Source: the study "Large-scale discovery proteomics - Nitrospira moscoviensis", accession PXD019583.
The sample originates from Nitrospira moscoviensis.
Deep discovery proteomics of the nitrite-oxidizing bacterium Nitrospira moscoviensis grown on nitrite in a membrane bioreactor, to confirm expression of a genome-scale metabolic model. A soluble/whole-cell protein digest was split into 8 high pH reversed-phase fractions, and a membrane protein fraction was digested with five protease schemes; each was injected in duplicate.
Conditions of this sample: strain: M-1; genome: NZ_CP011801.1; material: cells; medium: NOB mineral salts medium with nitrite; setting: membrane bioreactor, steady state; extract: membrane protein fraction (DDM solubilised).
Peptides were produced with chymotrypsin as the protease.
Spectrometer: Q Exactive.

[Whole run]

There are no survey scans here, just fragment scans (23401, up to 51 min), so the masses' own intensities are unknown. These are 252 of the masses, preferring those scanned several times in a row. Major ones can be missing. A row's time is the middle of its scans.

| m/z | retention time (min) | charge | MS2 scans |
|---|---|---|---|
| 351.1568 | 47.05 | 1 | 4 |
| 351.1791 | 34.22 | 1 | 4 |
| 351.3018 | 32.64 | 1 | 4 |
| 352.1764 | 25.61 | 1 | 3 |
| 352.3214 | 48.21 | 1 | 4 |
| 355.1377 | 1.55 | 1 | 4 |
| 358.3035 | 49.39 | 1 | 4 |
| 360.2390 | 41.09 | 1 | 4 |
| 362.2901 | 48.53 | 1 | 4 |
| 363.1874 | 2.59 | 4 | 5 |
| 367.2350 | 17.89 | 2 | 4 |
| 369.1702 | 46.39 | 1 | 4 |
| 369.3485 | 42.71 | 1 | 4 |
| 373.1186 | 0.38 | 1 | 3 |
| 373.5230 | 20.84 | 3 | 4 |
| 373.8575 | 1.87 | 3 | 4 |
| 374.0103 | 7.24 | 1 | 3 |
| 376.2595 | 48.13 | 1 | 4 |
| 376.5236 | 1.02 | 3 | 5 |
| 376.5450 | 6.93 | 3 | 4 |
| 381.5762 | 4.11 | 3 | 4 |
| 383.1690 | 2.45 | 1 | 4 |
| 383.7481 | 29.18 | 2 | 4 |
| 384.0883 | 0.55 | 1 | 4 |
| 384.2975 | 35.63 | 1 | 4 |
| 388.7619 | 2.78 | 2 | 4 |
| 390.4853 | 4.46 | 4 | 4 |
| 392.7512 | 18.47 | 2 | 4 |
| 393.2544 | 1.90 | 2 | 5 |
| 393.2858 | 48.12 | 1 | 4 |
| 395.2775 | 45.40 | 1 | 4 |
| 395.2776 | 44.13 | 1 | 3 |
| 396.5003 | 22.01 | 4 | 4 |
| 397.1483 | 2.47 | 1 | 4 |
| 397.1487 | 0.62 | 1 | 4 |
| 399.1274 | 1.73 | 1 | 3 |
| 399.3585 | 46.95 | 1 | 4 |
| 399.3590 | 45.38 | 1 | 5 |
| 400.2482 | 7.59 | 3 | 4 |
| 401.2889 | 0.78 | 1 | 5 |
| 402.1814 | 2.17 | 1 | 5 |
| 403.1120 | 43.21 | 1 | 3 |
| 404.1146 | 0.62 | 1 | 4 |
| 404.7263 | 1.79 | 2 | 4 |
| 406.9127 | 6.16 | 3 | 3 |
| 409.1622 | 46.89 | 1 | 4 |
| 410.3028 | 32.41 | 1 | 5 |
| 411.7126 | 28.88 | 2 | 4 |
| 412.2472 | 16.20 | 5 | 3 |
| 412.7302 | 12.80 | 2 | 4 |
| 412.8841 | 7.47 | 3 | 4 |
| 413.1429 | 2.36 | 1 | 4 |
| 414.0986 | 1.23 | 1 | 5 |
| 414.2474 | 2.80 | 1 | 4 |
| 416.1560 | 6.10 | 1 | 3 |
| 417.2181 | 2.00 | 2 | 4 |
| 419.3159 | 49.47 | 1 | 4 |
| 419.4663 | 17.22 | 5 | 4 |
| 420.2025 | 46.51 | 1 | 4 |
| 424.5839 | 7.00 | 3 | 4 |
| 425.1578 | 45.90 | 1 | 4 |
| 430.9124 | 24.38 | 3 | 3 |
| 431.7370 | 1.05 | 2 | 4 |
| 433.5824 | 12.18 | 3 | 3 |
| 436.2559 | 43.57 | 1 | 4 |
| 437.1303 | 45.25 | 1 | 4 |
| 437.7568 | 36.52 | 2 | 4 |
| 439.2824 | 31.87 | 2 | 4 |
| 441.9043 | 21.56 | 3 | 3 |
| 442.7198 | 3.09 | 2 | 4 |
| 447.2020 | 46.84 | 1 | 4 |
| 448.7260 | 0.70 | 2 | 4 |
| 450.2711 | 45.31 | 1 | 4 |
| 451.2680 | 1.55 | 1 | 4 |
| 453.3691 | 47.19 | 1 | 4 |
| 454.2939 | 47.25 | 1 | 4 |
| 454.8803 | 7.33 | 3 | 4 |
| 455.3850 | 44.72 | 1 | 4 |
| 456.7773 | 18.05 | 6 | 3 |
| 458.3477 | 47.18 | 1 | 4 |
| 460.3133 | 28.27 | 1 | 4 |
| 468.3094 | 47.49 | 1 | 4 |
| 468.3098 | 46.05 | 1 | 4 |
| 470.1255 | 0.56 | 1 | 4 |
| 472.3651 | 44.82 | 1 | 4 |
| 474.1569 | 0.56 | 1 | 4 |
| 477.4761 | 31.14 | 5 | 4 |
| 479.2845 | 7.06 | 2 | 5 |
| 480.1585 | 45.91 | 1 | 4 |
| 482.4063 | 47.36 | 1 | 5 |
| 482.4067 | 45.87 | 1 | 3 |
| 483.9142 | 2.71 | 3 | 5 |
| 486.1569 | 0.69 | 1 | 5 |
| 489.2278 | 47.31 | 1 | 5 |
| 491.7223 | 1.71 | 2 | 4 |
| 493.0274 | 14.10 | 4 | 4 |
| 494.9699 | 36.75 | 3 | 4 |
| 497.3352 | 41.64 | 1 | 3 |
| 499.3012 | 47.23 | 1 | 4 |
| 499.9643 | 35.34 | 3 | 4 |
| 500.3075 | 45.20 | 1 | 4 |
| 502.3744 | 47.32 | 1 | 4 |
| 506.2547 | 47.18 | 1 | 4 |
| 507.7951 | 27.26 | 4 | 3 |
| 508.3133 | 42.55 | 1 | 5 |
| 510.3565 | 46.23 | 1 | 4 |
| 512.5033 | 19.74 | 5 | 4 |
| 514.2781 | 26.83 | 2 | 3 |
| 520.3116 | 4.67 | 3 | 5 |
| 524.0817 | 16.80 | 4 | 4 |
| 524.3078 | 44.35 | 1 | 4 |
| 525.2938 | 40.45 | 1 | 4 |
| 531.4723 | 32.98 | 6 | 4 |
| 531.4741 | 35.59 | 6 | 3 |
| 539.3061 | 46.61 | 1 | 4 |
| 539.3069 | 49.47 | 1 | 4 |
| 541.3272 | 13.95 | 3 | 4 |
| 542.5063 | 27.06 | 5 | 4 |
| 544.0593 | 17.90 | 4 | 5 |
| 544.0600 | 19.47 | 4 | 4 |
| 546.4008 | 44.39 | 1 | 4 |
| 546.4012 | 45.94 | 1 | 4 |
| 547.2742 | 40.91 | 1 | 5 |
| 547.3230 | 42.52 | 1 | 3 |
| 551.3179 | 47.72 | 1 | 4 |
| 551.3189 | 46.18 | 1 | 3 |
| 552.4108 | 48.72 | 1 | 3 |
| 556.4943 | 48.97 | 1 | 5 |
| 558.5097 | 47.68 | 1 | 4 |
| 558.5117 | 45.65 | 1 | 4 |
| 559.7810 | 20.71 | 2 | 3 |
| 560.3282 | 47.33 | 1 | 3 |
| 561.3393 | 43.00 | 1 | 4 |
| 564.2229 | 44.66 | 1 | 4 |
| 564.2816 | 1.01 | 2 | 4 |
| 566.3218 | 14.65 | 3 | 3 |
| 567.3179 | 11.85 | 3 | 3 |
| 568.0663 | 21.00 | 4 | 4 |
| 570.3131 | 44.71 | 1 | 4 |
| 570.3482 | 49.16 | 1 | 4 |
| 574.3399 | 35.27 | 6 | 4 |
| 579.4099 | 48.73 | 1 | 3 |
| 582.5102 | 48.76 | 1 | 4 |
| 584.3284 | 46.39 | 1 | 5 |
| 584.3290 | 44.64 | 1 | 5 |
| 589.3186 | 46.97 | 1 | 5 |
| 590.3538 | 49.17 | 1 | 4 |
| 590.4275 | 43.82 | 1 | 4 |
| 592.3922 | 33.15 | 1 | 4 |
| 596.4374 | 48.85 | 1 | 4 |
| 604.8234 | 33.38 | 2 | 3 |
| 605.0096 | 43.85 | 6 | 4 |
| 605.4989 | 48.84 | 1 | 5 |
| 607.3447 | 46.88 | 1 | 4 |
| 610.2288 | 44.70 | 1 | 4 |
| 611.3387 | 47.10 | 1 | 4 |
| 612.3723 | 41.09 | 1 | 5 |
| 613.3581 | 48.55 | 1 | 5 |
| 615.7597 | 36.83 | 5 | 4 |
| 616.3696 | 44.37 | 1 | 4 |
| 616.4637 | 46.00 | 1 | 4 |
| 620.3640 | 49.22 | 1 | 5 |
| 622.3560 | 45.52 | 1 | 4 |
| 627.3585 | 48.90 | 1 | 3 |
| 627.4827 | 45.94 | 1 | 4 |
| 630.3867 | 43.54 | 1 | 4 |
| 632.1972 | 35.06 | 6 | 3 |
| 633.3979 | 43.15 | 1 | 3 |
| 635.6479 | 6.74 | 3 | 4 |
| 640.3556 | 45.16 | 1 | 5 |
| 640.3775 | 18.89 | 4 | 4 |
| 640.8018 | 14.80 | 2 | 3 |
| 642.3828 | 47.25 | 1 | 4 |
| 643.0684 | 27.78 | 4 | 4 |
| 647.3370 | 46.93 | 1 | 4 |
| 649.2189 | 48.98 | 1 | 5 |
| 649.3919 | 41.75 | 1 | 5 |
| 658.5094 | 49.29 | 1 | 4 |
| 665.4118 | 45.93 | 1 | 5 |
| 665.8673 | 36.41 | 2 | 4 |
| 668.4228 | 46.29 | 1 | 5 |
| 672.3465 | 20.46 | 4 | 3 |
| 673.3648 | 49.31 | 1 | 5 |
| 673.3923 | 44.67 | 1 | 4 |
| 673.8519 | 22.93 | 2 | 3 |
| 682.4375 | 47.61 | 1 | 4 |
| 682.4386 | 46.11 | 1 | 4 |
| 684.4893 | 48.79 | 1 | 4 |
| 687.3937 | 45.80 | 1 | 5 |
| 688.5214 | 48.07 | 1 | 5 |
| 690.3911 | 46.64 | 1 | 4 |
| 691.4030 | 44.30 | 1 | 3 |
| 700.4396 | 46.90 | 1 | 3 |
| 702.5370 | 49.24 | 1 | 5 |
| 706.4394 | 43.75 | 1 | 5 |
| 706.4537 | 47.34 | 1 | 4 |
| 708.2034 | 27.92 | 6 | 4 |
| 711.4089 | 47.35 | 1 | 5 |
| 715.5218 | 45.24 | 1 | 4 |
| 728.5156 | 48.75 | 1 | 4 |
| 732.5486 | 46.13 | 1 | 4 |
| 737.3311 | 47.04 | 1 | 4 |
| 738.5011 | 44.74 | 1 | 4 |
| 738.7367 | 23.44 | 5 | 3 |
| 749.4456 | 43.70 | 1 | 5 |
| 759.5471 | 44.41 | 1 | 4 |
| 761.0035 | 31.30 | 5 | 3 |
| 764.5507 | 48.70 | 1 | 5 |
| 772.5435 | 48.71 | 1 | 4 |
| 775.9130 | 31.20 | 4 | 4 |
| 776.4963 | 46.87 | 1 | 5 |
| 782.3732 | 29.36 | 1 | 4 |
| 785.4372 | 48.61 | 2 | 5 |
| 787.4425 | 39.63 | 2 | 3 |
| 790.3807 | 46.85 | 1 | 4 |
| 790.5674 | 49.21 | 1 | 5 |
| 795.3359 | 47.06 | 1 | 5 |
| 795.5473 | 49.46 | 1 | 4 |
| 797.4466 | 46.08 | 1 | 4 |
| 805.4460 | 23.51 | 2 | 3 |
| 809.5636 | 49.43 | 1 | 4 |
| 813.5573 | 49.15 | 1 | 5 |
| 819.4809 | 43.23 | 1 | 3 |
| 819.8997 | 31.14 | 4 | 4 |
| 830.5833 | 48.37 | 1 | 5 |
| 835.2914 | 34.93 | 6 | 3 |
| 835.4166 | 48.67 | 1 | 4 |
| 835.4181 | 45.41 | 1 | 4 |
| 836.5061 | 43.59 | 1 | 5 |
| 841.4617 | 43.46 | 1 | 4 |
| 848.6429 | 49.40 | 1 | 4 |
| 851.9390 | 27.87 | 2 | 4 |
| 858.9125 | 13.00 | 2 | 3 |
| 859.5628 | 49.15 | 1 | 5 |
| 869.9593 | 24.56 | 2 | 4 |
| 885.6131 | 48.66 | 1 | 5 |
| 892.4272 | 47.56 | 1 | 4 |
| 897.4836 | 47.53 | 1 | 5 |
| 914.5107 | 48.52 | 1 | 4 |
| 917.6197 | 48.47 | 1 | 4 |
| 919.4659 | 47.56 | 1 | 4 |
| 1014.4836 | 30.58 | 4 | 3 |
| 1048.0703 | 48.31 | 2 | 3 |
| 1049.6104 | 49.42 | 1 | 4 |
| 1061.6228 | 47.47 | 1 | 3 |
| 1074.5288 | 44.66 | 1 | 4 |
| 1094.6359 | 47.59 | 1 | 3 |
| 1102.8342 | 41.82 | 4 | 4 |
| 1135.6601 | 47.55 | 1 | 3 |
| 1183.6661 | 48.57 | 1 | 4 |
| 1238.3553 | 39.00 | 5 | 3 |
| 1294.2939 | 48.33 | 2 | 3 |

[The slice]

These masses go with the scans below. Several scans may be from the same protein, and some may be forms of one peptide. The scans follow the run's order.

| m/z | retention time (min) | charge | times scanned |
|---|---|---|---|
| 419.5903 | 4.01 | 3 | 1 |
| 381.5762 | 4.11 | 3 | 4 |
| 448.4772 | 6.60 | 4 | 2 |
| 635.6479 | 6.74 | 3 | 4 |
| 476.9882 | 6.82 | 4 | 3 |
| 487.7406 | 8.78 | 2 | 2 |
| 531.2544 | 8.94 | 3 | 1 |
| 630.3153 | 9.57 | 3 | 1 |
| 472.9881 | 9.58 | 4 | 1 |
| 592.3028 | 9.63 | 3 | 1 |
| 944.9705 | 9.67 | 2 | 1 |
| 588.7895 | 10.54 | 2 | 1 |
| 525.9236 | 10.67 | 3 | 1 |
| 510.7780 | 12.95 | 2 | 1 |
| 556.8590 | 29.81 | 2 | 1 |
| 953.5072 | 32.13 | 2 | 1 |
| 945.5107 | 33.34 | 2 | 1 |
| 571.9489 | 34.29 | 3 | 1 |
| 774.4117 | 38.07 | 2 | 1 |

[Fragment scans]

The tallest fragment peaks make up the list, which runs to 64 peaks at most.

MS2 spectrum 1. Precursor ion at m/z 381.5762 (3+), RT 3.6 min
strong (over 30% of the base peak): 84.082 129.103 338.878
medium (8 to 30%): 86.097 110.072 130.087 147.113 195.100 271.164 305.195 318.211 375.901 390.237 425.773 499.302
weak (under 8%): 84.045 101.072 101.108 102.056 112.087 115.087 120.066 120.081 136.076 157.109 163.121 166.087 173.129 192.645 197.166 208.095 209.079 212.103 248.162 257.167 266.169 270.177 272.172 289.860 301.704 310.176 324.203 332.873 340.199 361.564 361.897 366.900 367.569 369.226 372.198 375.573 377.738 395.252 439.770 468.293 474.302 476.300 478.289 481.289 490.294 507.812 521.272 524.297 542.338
Peak labels:
147.11	y1
248.16	y2
301.70	y5^2
157.11	b2^2
271.16	b4^2
129.10	y1-H2O
130.09	y1-NH3
395.25	b3-NH3
524.30	b4-NH3
390.24	b6-NH3^2
439.77	b7-NH3^2
490.29	b8-NH3^2
375.57	parent-H2O^3
375.90	parent-NH3^3
84.05	imm(E-H2O)
84.08	imm(K-NH3)
101.11	imm(K)
102.06	imm(E)
112.09	imm(R-NH3)
Candidates:
1) RRVEVRVTK (confidence 98%)
Protein: Putative Outer membrane protein, OmpA/MotB family (NITMOv2_0198, A0A0K2G6R5)

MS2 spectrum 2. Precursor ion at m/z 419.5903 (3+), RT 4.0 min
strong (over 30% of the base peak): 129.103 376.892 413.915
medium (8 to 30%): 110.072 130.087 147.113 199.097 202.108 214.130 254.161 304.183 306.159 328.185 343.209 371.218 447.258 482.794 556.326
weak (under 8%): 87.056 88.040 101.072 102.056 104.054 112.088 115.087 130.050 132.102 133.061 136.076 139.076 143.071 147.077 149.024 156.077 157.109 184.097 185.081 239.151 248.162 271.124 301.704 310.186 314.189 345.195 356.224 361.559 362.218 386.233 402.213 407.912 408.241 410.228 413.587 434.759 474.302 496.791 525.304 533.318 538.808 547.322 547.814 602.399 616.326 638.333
Relative to scan 1, this peptide measures about 114.04 Da heavier. The peaks in common include that scan's y1, y2 and y5^2. Moved by the same mass, divided by the ion's charge: scan 1's b2^2 to 214.13 (b3^2 here), b4^2 to 328.19 (b5^2 here).
Peak labels:
147.11	y1
248.16	y2
602.40	y5
301.70	y5^2
214.13	b3^2
328.19	b5^2
129.10	y1-H2O
130.09	y1-NH3
410.23	b3-NH3
638.33	b5-NH3
447.26	b7-NH3^2
496.79	b8-NH3^2
547.32	b9-NH3^2
87.06	a1
413.59	parent-H2O^3
413.92	parent-NH3^3
102.06	imm(E)
112.09	imm(R-NH3)
Candidates:
1) NRRVEVRVTK (confidence 80%)
Protein: Putative Outer membrane protein, OmpA/MotB family (NITMOv2_0198, A0A0K2G6R5), if the peptide is right

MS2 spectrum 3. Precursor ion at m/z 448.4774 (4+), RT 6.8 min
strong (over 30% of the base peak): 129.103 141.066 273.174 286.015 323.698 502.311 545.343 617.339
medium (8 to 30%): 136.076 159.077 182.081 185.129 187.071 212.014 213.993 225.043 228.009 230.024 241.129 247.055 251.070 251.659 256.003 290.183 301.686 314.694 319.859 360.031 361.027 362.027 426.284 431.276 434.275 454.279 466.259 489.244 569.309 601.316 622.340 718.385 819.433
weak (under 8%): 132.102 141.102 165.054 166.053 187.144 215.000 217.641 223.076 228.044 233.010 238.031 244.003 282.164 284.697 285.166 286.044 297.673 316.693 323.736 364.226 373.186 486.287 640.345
Peak labels:
431.28	y4
502.31	y5
251.66	y5^2
617.34	y6
718.39	y7
819.43	y8
187.07	b2
640.35	b6
129.10	y1-H2O
622.34	b6-H2O
159.08	a2
285.17	int(AGR)
373.19	int(DTR)
454.28	int(TRPV)
Candidates:
1) ADTRPVM[Oxidation]ANTTDAGRAK (confidence 90%)
Protein: Putative Outer membrane protein, OmpA/MotB family (NITMOv2_0198, A0A0K2G6R5)

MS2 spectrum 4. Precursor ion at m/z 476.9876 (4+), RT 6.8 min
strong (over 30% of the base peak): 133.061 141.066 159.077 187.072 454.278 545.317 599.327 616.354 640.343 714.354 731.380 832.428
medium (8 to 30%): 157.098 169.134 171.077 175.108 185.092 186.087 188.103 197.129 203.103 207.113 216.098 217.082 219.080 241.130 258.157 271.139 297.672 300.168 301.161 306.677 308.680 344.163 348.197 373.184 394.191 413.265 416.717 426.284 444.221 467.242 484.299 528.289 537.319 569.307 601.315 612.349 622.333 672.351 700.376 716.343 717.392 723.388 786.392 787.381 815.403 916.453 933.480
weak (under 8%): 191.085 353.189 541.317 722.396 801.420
Against scan 3, the neutral mass is about 114.04 Da heavier. Recurring here: that scan's b2 and b6. Shifted by that mass, divided by the ion's charge: that scan's y4 to 545.32 (y5 here), y5 to 616.35 (y6 here), y5^2 to 308.68 (y6^2 here), y6 to 731.38 (y7 here), y7 to 832.43 (y8 here).
Peak labels:
133.06	y1
545.32	y5
616.35	y6
308.68	y6^2
731.38	y7
832.43	y8
416.72	y8^2
933.48	y9
467.24	y9^2
187.07	b2
444.22	b4
271.14	b5^2
640.34	b6
787.38	b7
394.19	b7^2
528.29	y5-NH3
599.33	y6-NH3
300.17	y6-NH3^2
714.35	y7-NH3
815.40	y8-NH3
916.45	y9-NH3
622.33	b6-H2O
159.08	a2
612.35	a6
169.13	int(PV-CO)
175.11	int(TT-CO)
185.09	int(TT-H2O)
186.09	int(AN)
188.10	int(NT-CO)
191.09	int(M[Oxidation]A-CO)
197.13	int(PV)
203.10	int(TT)
216.10	int(NT)
217.08	int(DT)
219.08	int(M[Oxidation]A)
258.16	int(TR)
344.16	int(PVM[Oxidation])
373.18	int(DTR)
413.27	int(GRAK)
454.28	int(TRPV)
Candidates:
1) ADTRPVM[Oxidation]ANTTDAGRAKN (confidence 99%)
Protein: Putative Outer membrane protein, OmpA/MotB family (NITMOv2_0198, A0A0K2G6R5)

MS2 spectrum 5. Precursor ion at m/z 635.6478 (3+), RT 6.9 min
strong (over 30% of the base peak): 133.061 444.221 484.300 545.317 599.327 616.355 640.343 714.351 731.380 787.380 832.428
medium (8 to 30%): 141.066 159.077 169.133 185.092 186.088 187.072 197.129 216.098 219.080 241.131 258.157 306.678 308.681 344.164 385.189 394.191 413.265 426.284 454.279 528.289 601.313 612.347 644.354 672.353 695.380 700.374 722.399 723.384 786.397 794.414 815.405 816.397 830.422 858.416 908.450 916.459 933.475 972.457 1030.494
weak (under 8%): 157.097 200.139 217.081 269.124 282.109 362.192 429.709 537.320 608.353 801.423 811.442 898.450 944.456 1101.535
Same neutral mass as scan 4, at another charge and at about the same time. Shared peaks include scan 4's b7^2, y1, y5, y6, y6^2, y7, y8 and y9.
Peak labels:
133.06	y1
545.32	y5
616.36	y6
308.68	y6^2
731.38	y7
832.43	y8
933.48	y9
187.07	b2
444.22	b4
640.34	b6
787.38	b7
394.19	b7^2
858.42	b8
429.71	b8^2
972.46	b9
528.29	y5-NH3
599.33	y6-NH3
714.35	y7-NH3
815.41	y8-NH3
916.46	y9-NH3
1030.49	y10-NH3
1101.54	y11-NH3
908.45	y17-H2O^2
723.38	b7-CH4SO
385.19	b7-H2O^2
794.41	b8-CH4SO
159.08	a2
612.35	a6
830.42	a8
169.13	int(PV-CO)
186.09	int(AN)
197.13	int(PV)
200.14	int(AK)
216.10	int(NT)
217.08	int(DT)
219.08	int(M[Oxidation]A)
258.16	int(TR)
344.16	int(PVM[Oxidation])
413.27	int(GRAK)
454.28	int(TRPV)
Candidates:
1) ADTRPVM[Oxidation]ANTTDAGRAKN (confidence 99%)
Protein: Putative Outer membrane protein, OmpA/MotB family (NITMOv2_0198, A0A0K2G6R5)

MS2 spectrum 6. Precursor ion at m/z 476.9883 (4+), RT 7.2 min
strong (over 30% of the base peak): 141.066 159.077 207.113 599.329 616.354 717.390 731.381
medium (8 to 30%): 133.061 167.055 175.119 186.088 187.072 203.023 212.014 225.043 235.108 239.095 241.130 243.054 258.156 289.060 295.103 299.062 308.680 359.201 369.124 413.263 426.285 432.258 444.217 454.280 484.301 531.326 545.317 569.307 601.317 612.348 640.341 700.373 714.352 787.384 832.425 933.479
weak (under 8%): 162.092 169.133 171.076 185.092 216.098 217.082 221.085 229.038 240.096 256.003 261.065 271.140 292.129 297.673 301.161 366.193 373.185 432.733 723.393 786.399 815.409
Same neutral mass as scan 5, in a different charge state and at about the same time. Shared peaks include that scan's b7, y1, y5, y6, y6^2, y7, y8 and y9.
Peak labels:
133.06	y1
545.32	y5
616.35	y6
308.68	y6^2
731.38	y7
366.19	y7^2
832.43	y8
933.48	y9
187.07	b2
444.22	b4
271.14	b5^2
640.34	b6
787.38	b7
599.33	y6-NH3
714.35	y7-NH3
815.41	y8-NH3
159.08	a2
612.35	a6
373.19	int(DTR)
413.26	int(GRAK)
454.28	int(TRPV)
Candidates:
1) ADTRPVM[Oxidation]ANTTDAGRAKN (confidence 99%)
Protein: Putative Outer membrane protein, OmpA/MotB family (NITMOv2_0198, A0A0K2G6R5)

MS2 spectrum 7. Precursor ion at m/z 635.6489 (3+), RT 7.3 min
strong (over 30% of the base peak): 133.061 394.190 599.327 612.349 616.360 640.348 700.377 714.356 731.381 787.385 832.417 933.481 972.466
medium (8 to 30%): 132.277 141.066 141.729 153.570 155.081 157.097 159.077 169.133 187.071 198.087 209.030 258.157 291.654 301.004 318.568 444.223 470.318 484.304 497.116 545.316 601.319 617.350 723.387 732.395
Same neutral mass as scan 6, at another charge and at about the same time. Shared peaks include scan 6's b6, b7, y1, y5, y6, y7, y8 and y9.
Peak labels:
133.06	y1
545.32	y5
616.36	y6
731.38	y7
832.42	y8
933.48	y9
187.07	b2
444.22	b4
640.35	b6
787.39	b7
394.19	b7^2
972.47	b9
599.33	y6-NH3
714.36	y7-NH3
723.39	b7-CH4SO
159.08	a2
612.35	a6
258.16	int(TR)
Candidates:
1) ADTRPVM[Oxidation]ANTTDAGRAKN (confidence 99%)
Protein: Putative Outer membrane protein, OmpA/MotB family (NITMOv2_0198, A0A0K2G6R5)

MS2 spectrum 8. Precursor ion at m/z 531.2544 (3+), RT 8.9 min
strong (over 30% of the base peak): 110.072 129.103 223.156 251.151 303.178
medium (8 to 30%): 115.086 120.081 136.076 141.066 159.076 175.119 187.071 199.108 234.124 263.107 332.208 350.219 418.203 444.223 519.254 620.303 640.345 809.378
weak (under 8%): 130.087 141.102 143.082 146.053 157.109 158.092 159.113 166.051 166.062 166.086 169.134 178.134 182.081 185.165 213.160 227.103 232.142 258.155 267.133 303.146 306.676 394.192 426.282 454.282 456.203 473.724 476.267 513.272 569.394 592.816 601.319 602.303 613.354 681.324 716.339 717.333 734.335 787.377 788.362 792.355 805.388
Compared with scan 3, the neutral mass is about 199.14 Da lighter. Shared peaks include scan 3's b2 and b6. Shifted by that mass: that scan's y4 to 232.14 (y2 here), y5 to 303.18 (y3 here), y6 to 418.20 (y4 here), y7 to 519.25 (y5 here), y8 to 620.30 (y6 here).
Peak labels:
175.12	y1
232.14	y2
303.18	y3
418.20	y4
519.25	y5
620.30	y6
734.34	y7
805.39	y8
187.07	b2
444.22	b4
640.35	b6
787.38	b7
394.19	b7^2
157.11	y1-H2O
158.09	y1-NH3
716.34	y7-H2O
788.36	y8-NH3
159.08	a2
454.28	int(TRPV)
Candidates:
1) ADTRPVM[Oxidation]ANTTDAGR (confidence 99%)
Protein: Putative Outer membrane protein, OmpA/MotB family (NITMOv2_0198, A0A0K2G6R5)

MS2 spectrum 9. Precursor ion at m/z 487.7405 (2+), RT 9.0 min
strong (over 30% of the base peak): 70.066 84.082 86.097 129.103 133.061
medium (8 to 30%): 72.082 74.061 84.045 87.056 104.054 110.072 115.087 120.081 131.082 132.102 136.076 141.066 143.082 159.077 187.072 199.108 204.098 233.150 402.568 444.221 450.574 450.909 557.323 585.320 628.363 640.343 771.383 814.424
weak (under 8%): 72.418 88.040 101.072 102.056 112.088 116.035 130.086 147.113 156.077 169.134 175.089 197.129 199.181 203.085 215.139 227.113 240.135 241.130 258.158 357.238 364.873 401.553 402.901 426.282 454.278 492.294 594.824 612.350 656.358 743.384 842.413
Against scan 8, the neutral mass is about 617.27 Da lighter. Shared peaks include scan 8's b2, b4 and b6.
Peak labels:
133.06	y1
204.10	y2
187.07	b2
444.22	b4
640.34	b6
771.38	b7
842.41	b8
116.04	y1-NH3
159.08	a2
612.35	a6
743.38	a7
814.42	a8
454.28	int(TRPV)
70.07	imm(P)
72.08	imm(V)
74.06	imm(T)
87.06	imm(N)
88.04	imm(D)
104.05	imm(M)
112.09	imm(R-NH3)
Candidates:
1) ADTRPVMAN (confidence 99%)
Protein: Putative Outer membrane protein, OmpA/MotB family (NITMOv2_0198, A0A0K2G6R5)

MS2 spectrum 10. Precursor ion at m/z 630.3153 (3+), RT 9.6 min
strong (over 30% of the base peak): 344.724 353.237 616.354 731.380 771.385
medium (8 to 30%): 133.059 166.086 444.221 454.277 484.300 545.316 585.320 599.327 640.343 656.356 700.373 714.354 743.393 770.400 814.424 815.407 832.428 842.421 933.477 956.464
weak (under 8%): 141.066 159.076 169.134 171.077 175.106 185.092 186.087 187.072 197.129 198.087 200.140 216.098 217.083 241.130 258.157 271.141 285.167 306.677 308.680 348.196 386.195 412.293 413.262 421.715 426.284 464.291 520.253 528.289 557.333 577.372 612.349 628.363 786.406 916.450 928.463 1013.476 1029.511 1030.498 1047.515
Relative to scan 4, the neutral mass is about 16.00 Da lighter. The peaks in common include scan 4's b6, y1, y5, y6, y6^2, y7, y8 and y9. Moved by the same mass, divided by the ion's charge: scan 4's b7 to 771.39, b7^2 to 386.20.
Peak labels:
133.06	y1
545.32	y5
616.35	y6
308.68	y6^2
731.38	y7
832.43	y8
933.48	y9
1047.52	y10
187.07	b2
444.22	b4
271.14	b5^2
640.34	b6
771.39	b7
386.20	b7^2
842.42	b8
421.72	b8^2
956.46	b9
528.29	y5-NH3
599.33	y6-NH3
714.35	y7-NH3
814.42	y8-H2O
815.41	y8-NH3
916.45	y9-NH3
1029.51	y10-H2O
1030.50	y10-NH3
520.25	b10-H2O^2
159.08	a2
612.35	a6
743.39	a7
928.46	a9
169.13	int(PV-CO)
186.09	int(AN)
197.13	int(PV)
198.09	int(NT-H2O)
200.14	int(AK)
216.10	int(NT)
217.08	int(DT)
258.16	int(TR)
285.17	int(AGR)
413.26	int(GRAK)
454.28	int(TRPV)
Candidates:
1) ADTRPVMANTTDAGRAKN (confidence 99%)
Protein: Putative Outer membrane protein, OmpA/MotB family (NITMOv2_0198, A0A0K2G6R5)

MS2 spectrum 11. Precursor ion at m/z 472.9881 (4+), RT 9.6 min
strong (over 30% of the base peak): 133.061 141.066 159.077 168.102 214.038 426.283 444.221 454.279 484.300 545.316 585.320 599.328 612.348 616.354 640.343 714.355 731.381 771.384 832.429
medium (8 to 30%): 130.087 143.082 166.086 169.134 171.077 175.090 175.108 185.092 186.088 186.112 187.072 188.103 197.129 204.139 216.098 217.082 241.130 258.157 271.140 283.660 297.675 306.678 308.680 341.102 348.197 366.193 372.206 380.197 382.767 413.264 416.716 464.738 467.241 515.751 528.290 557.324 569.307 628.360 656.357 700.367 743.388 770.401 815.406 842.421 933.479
Same neutral mass as scan 10, at another charge and at about the same time. Shared peaks include that scan's b8, y1, y5, y6, y6^2, y7, y8 and y9.
Peak labels:
133.06	y1
545.32	y5
616.35	y6
308.68	y6^2
731.38	y7
366.19	y7^2
832.43	y8
416.72	y8^2
933.48	y9
467.24	y9^2
187.07	b2
444.22	b4
271.14	b5^2
640.34	b6
771.38	b7
842.42	b8
528.29	y5-NH3
599.33	y6-NH3
714.36	y7-NH3
815.41	y8-NH3
515.75	y10-NH3^2
159.08	a2
612.35	a6
743.39	a7
169.13	int(PV-CO)
186.09	int(AN)
188.10	int(NT-CO)
197.13	int(PV)
216.10	int(NT)
217.08	int(DT)
258.16	int(TR)
413.26	int(GRAK)
454.28	int(TRPV)
Candidates:
1) ADTRPVMANTTDAGRAKN (confidence 99%)
Protein: Putative Outer membrane protein, OmpA/MotB family (NITMOv2_0198, A0A0K2G6R5)

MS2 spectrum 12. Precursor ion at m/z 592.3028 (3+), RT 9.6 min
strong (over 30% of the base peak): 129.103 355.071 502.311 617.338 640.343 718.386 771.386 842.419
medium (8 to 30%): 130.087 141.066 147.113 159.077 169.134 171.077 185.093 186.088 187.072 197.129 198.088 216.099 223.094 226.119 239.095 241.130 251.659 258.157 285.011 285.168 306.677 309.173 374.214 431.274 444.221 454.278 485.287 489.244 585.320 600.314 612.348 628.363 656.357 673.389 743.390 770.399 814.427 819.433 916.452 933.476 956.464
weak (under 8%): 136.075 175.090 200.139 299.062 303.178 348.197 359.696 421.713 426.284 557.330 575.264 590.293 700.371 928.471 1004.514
Against scan 3, this peptide measures about 15.99 Da lighter. The peaks in common include scan 3's b2, b6, y4, y5, y5^2, y6, y7 and y8.
Peak labels:
147.11	y1
431.27	y4
502.31	y5
251.66	y5^2
617.34	y6
309.17	y6^2
718.39	y7
359.70	y7^2
819.43	y8
933.48	y9
1004.51	y10
187.07	b2
444.22	b4
640.34	b6
771.39	b7
842.42	b8
421.71	b8^2
956.46	b9
129.10	y1-H2O
130.09	y1-NH3
200.14	y2-H2O
485.29	y5-NH3
600.31	y6-NH3
700.37	y7-H2O
916.45	y9-NH3
159.08	a2
612.35	a6
743.39	a7
814.43	a8
928.47	a9
169.13	int(PV-CO)
186.09	int(AN)
197.13	int(PV)
198.09	int(NT-H2O)
216.10	int(NT)
258.16	int(TR)
285.17	int(AGR)
454.28	int(TRPV)
Candidates:
1) ADTRPVMANTTDAGRAK (confidence 99%)
Protein: Putative Outer membrane protein, OmpA/MotB family (NITMOv2_0198, A0A0K2G6R5)

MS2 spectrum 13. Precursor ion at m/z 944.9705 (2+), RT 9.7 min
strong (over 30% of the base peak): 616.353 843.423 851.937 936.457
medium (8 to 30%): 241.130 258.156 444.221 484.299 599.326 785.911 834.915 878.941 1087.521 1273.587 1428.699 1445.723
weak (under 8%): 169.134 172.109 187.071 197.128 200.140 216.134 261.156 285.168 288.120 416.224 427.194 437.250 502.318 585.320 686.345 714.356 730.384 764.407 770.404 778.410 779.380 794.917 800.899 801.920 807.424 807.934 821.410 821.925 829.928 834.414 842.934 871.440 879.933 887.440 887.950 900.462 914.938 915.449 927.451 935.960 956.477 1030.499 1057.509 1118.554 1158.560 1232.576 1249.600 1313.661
The same neutral mass as scan 10, in a different charge state and at about the same time. Recurring here: scan 10's b2, b4 and y6.
Peak labels:
261.16	y2
616.35	y6
1118.55	y11
1249.60	y12
1445.72	y14
851.94	y16^2
187.07	b2
288.12	b3
444.22	b4
1057.51	b10
1158.56	b11
1273.59	b12
779.38	b15^2
878.94	b17^2
599.33	y6-NH3
714.36	y7-NH3
1030.50	y10-NH3
1232.58	y12-NH3
1428.70	y14-NH3
842.93	y16-H2O^2
843.42	y16-NH3^2
427.19	b4-NH3
416.22	a4
935.96	parent-H2O^2
936.46	parent-NH3^2
169.13	int(PV-CO)
197.13	int(PV)
200.14	int(AK)
258.16	int(TR)
285.17	int(AGR)
Candidates:
1) ADTRPVMANTTDAGRAKN (confidence 99%)
Protein: Putative Outer membrane protein, OmpA/MotB family (NITMOv2_0198, A0A0K2G6R5)

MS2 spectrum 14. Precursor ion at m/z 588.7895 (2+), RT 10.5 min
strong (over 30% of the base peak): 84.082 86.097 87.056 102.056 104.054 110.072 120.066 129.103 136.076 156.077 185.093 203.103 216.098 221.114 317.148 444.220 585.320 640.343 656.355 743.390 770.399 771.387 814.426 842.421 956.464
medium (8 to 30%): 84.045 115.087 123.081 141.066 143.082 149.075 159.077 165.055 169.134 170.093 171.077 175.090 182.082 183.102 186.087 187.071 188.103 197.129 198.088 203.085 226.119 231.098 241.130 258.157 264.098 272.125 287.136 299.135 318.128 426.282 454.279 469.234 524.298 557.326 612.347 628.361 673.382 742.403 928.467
Against scan 9, this peptide measures about 202.10 Da heavier. The peaks in common include that scan's b2, b4, b6, b7 and b8.
Peak labels:
120.07	y1
221.11	y2
187.07	b2
444.22	b4
640.34	b6
771.39	b7
842.42	b8
956.46	b9
102.06	y1-H2O
203.10	y2-H2O
317.15	y3-H2O
318.13	y3-NH3
159.08	a2
612.35	a6
743.39	a7
814.43	a8
928.47	a9
287.14	int(ANT)
454.28	int(TRPV)
87.06	imm(N)
104.05	imm(M)
Candidates:
1) ADTRPVMANTT (confidence 99%)
Protein: Putative Outer membrane protein, OmpA/MotB family (NITMOv2_0198, A0A0K2G6R5)

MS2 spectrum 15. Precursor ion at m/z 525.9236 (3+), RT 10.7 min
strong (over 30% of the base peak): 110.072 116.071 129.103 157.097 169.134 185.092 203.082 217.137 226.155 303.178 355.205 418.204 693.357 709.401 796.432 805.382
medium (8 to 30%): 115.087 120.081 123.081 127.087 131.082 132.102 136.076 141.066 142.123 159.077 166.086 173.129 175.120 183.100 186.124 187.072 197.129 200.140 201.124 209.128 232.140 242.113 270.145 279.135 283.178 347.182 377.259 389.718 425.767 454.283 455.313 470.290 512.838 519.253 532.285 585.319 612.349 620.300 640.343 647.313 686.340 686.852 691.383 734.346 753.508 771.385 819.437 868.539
Compared with scan 8, the neutral mass is about 15.99 Da lighter. Recurring here: scan 8's y1, y2, y3, y4, y5, y6, y7 and y8. Moved by the same mass: scan 8's b7 to 771.39.
Peak labels:
175.12	y1
232.14	y2
303.18	y3
418.20	y4
519.25	y5
620.30	y6
734.35	y7
805.38	y8
187.07	b2
640.34	b6
771.39	b7
686.34	y13-H2O^2
159.08	a2
612.35	a6
Candidates:
1) ADTRPVMANTTDAGR (confidence 99%)
Protein: Putative Outer membrane protein, OmpA/MotB family (NITMOv2_0198, A0A0K2G6R5)

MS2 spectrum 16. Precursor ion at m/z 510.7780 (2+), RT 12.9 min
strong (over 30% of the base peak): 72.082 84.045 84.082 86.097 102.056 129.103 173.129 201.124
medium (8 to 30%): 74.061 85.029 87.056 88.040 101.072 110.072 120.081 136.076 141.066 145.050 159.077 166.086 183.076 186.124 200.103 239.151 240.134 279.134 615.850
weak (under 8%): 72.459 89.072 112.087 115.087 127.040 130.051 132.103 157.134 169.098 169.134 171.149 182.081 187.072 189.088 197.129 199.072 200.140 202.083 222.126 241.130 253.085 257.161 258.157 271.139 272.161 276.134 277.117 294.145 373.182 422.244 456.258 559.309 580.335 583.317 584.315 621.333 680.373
Peak labels:
166.09	y1
294.15	y2
422.24	y3
621.33	y5
201.12	b2
272.16	b3
276.13	y2-H2O
277.12	y2-NH3
173.13	a2
271.14	int(AQA)
456.26	int(QAQK)
84.05	imm(Q-NH3)
84.08	imm(K-NH3)
86.10	imm(L/I)
101.07	imm(Q)
120.08	imm(F)
Candidates:
1) SLAQAQKQF (confidence 99%)
Protein: Ribosome hibernation promoting factor (NITMOv2_1239, A0A0K2GAN6)

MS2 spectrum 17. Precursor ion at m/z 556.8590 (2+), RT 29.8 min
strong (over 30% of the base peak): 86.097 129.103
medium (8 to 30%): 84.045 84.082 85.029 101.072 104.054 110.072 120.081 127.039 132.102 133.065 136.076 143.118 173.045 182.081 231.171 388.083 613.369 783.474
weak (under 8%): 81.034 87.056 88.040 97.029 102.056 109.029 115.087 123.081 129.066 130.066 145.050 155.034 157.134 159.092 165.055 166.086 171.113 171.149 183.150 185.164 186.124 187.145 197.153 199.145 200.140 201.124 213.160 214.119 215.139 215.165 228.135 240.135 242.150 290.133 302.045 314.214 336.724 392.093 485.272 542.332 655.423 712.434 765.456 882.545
Peak labels:
132.10	y1
231.17	y2
171.11	b2
542.33	b6
783.47	b8
882.55	b9
213.16	y2-H2O
143.12	a2
84.05	imm(Q-NH3)
84.08	imm(K-NH3)
86.10	imm(L/I)
101.07	imm(Q)
Candidates:
1) GLKVGSLQVVL (confidence 90%)
Protein: Ribosome hibernation promoting factor (NITMOv2_1239, A0A0K2GAN6)

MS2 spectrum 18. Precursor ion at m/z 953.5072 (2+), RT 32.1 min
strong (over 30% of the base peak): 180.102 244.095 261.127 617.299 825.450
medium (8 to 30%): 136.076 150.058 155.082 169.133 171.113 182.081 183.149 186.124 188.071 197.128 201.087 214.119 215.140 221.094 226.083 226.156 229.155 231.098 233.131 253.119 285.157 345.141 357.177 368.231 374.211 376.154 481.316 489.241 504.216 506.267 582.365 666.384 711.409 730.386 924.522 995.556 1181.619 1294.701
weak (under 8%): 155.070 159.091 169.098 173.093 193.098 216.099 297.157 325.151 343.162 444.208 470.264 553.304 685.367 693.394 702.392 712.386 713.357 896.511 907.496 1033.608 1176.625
Peak labels:
182.08	y1
253.12	y2
1176.63	y11
261.13	b2
374.21	b3
489.24	b4
617.30	b5
730.39	b6
197.13	b2-CH4SO
553.30	b5-CH4SO
666.38	b6-CH4SO
713.36	b6-NH3
1033.61	b10-CH4SO
1294.70	b12-NH3
712.39	b13-NH3^2
233.13	a2
702.39	a6
285.16	int(NVA)
325.15	int(ENV-H2O)
343.16	int(ENV)
345.14	int(TEN)
357.18	int(IDQ)
368.23	int(PKAA)
376.15	int(M[Oxidation]ID)
444.21	int(TENV)
470.26	int(IDQL)
481.32	int(PKAAL)
504.22	int(M[Oxidation]IDQ)
582.37	int(PKAALT)
136.08	imm(Y)
Candidates:
1) IM[Oxidation]IDQLPKAALTENVAY (confidence 90%)
Protein: 2-oxoglutarate:ferredoxin oxidoreductase, epsilon subunit (forE, A0A0K2G817)

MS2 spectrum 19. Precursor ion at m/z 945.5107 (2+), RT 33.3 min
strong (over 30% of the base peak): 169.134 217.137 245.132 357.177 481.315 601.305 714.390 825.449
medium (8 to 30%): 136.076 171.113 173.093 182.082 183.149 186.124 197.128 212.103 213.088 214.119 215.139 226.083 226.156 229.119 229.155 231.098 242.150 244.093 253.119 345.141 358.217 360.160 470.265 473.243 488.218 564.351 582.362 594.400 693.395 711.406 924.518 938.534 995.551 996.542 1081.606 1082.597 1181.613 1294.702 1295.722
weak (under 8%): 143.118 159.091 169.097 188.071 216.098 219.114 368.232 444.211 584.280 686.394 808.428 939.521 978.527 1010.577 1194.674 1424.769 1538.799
Relative to scan 18, the neutral mass is about 15.99 Da lighter. The peaks in common include that scan's y1 and y2. Moved by the same mass: scan 18's b2 to 245.13, b3 to 358.22, b4 to 473.24, b5 to 601.31, b6 to 714.39.
Peak labels:
182.08	y1
253.12	y2
245.13	b2
358.22	b3
473.24	b4
601.31	b5
714.39	b6
939.52	b8
470.27	b8^2
1010.58	b9
1081.61	b10
1194.67	b11
1295.72	b12
1424.77	b13
1538.80	b14
584.28	b5-NH3
217.14	a2
686.39	a6
345.14	int(TEN)
357.18	int(IDQ)
360.16	int(MID)
368.23	int(PKAA)
444.21	int(TENV)
481.32	int(PKAAL)
488.22	int(MIDQ)
582.36	int(PKAALT)
136.08	imm(Y)
Candidates:
1) IMIDQLPKAALTENVAY (confidence 99%)
Protein: 2-oxoglutarate:ferredoxin oxidoreductase, epsilon subunit (forE, A0A0K2G817)

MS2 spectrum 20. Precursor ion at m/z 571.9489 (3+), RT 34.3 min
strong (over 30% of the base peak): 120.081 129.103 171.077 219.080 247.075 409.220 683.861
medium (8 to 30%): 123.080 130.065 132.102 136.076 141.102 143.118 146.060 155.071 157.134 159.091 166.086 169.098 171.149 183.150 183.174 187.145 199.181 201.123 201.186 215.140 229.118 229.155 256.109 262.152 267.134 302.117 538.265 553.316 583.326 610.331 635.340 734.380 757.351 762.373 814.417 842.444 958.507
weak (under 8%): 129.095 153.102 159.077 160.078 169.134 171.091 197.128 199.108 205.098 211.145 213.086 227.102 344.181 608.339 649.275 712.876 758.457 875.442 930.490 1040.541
Peak labels:
166.09	y1
409.22	y3
538.27	y4
814.42	y6
635.34	y10^2
683.86	y11^2
734.38	y12^2
247.08	b2
219.08	a2
120.08	imm(F)
136.08	imm(Y)
Candidates:
1) DMTPALRDYIESRF (confidence 99%)
Protein: Ribosome hibernation promoting factor (NITMOv2_1239, A0A0K2GAN6)

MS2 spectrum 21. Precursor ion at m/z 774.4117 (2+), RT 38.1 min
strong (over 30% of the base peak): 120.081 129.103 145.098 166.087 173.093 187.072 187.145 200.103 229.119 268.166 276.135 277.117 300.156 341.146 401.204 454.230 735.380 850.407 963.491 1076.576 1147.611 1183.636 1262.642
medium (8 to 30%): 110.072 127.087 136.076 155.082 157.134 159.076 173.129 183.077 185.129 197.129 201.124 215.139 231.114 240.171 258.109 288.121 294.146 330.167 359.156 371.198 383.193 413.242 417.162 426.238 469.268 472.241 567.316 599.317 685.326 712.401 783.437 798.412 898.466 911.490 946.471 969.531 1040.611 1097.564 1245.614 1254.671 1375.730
Peak labels:
166.09	y1
294.15	y2
735.38	y6
850.41	y7
963.49	y8
1076.58	y9
1147.61	y10
1262.64	y11
1375.73	y12
173.09	b2
401.20	b4
472.24	b5
969.53	b9
1183.64	b11
1254.67	b12
276.14	y2-H2O
277.12	y2-NH3
946.47	y8-NH3
1245.61	y11-NH3
155.08	b2-H2O
268.17	b3-H2O
383.19	b4-H2O
454.23	b5-H2O
567.32	b6-H2O
145.10	a2
157.13	int(AL-CO)
159.08	int(DA-CO)
185.13	int(AL)
187.07	int(DA)
187.15	int(TI-CO)
197.13	int(TI-H2O)
200.10	int(AQ)
201.12	int(ID-CO)
215.14	int(TI)
229.12	int(ID)
300.16	int(IDA)
330.17	int(TID)
413.24	int(IDAL)
120.08	imm(F)
Candidates:
1) ATIDALIDRVDAQF (confidence 99%)
Protein: Ribosome hibernation promoting factor (NITMOv2_1239, A0A0K2GAN6)

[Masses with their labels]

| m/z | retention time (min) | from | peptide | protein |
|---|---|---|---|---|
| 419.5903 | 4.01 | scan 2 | NRRVEVRVTK (uncertain) | Putative Outer membrane protein, OmpA/MotB family (A0A0K2G6R5), if the peptide is right |
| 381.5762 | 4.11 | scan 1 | RRVEVRVTK | Putative Outer membrane protein, OmpA/MotB family (A0A0K2G6R5) |
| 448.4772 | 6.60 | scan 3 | ADTRPVM[Oxidation]ANTTDAGRAK | Putative Outer membrane protein, OmpA/MotB family (A0A0K2G6R5) |
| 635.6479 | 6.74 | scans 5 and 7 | ADTRPVM[Oxidation]ANTTDAGRAKN | Putative Outer membrane protein, OmpA/MotB family (A0A0K2G6R5) |
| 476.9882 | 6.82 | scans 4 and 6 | ADTRPVM[Oxidation]ANTTDAGRAKN | Putative Outer membrane protein, OmpA/MotB family (A0A0K2G6R5) |
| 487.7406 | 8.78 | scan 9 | ADTRPVMAN | Putative Outer membrane protein, OmpA/MotB family (A0A0K2G6R5) |
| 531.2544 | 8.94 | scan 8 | ADTRPVM[Oxidation]ANTTDAGR | Putative Outer membrane protein, OmpA/MotB family (A0A0K2G6R5) |
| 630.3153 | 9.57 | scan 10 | ADTRPVMANTTDAGRAKN | Putative Outer membrane protein, OmpA/MotB family (A0A0K2G6R5) |
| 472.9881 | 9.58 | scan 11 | ADTRPVMANTTDAGRAKN | Putative Outer membrane protein, OmpA/MotB family (A0A0K2G6R5) |
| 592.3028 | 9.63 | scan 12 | ADTRPVMANTTDAGRAK | Putative Outer membrane protein, OmpA/MotB family (A0A0K2G6R5) |
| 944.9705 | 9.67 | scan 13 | ADTRPVMANTTDAGRAKN | Putative Outer membrane protein, OmpA/MotB family (A0A0K2G6R5) |
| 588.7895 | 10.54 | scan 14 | ADTRPVMANTT | Putative Outer membrane protein, OmpA/MotB family (A0A0K2G6R5) |
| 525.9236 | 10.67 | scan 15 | ADTRPVMANTTDAGR | Putative Outer membrane protein, OmpA/MotB family (A0A0K2G6R5) |
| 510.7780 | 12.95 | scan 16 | SLAQAQKQF | Ribosome hibernation promoting factor (A0A0K2GAN6) |
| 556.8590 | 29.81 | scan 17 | GLKVGSLQVVL | Ribosome hibernation promoting factor (A0A0K2GAN6) |
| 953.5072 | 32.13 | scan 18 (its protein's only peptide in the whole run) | IM[Oxidation]IDQLPKAALTENVAY | forE (rests on one peptide) |
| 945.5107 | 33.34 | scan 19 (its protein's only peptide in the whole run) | IMIDQLPKAALTENVAY | forE (rests on one peptide) |
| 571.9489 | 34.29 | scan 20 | DMTPALRDYIESRF | Ribosome hibernation promoting factor (A0A0K2GAN6) |
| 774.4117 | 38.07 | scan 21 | ATIDALIDRVDAQF | Ribosome hibernation promoting factor (A0A0K2GAN6) |

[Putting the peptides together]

- Scans 1, 3, 4, 5, 6, 7, 8, 9, 10, 11, 12, 13, 14 and 15: 6 peptides of Putative Outer membrane protein, OmpA/MotB family (NITMOv2_0198, A0A0K2G6R5). These scans cover residues 389-415 of its 415 residues. Scan 2 may belong here too.
- Scans 16, 17, 20 and 21: 4 peptides of Ribosome hibernation promoting factor (NITMOv2_1239, A0A0K2GAN6). These scans cover residues 11-24, 31-41, 72-85 and 131-139 of its 186 residues.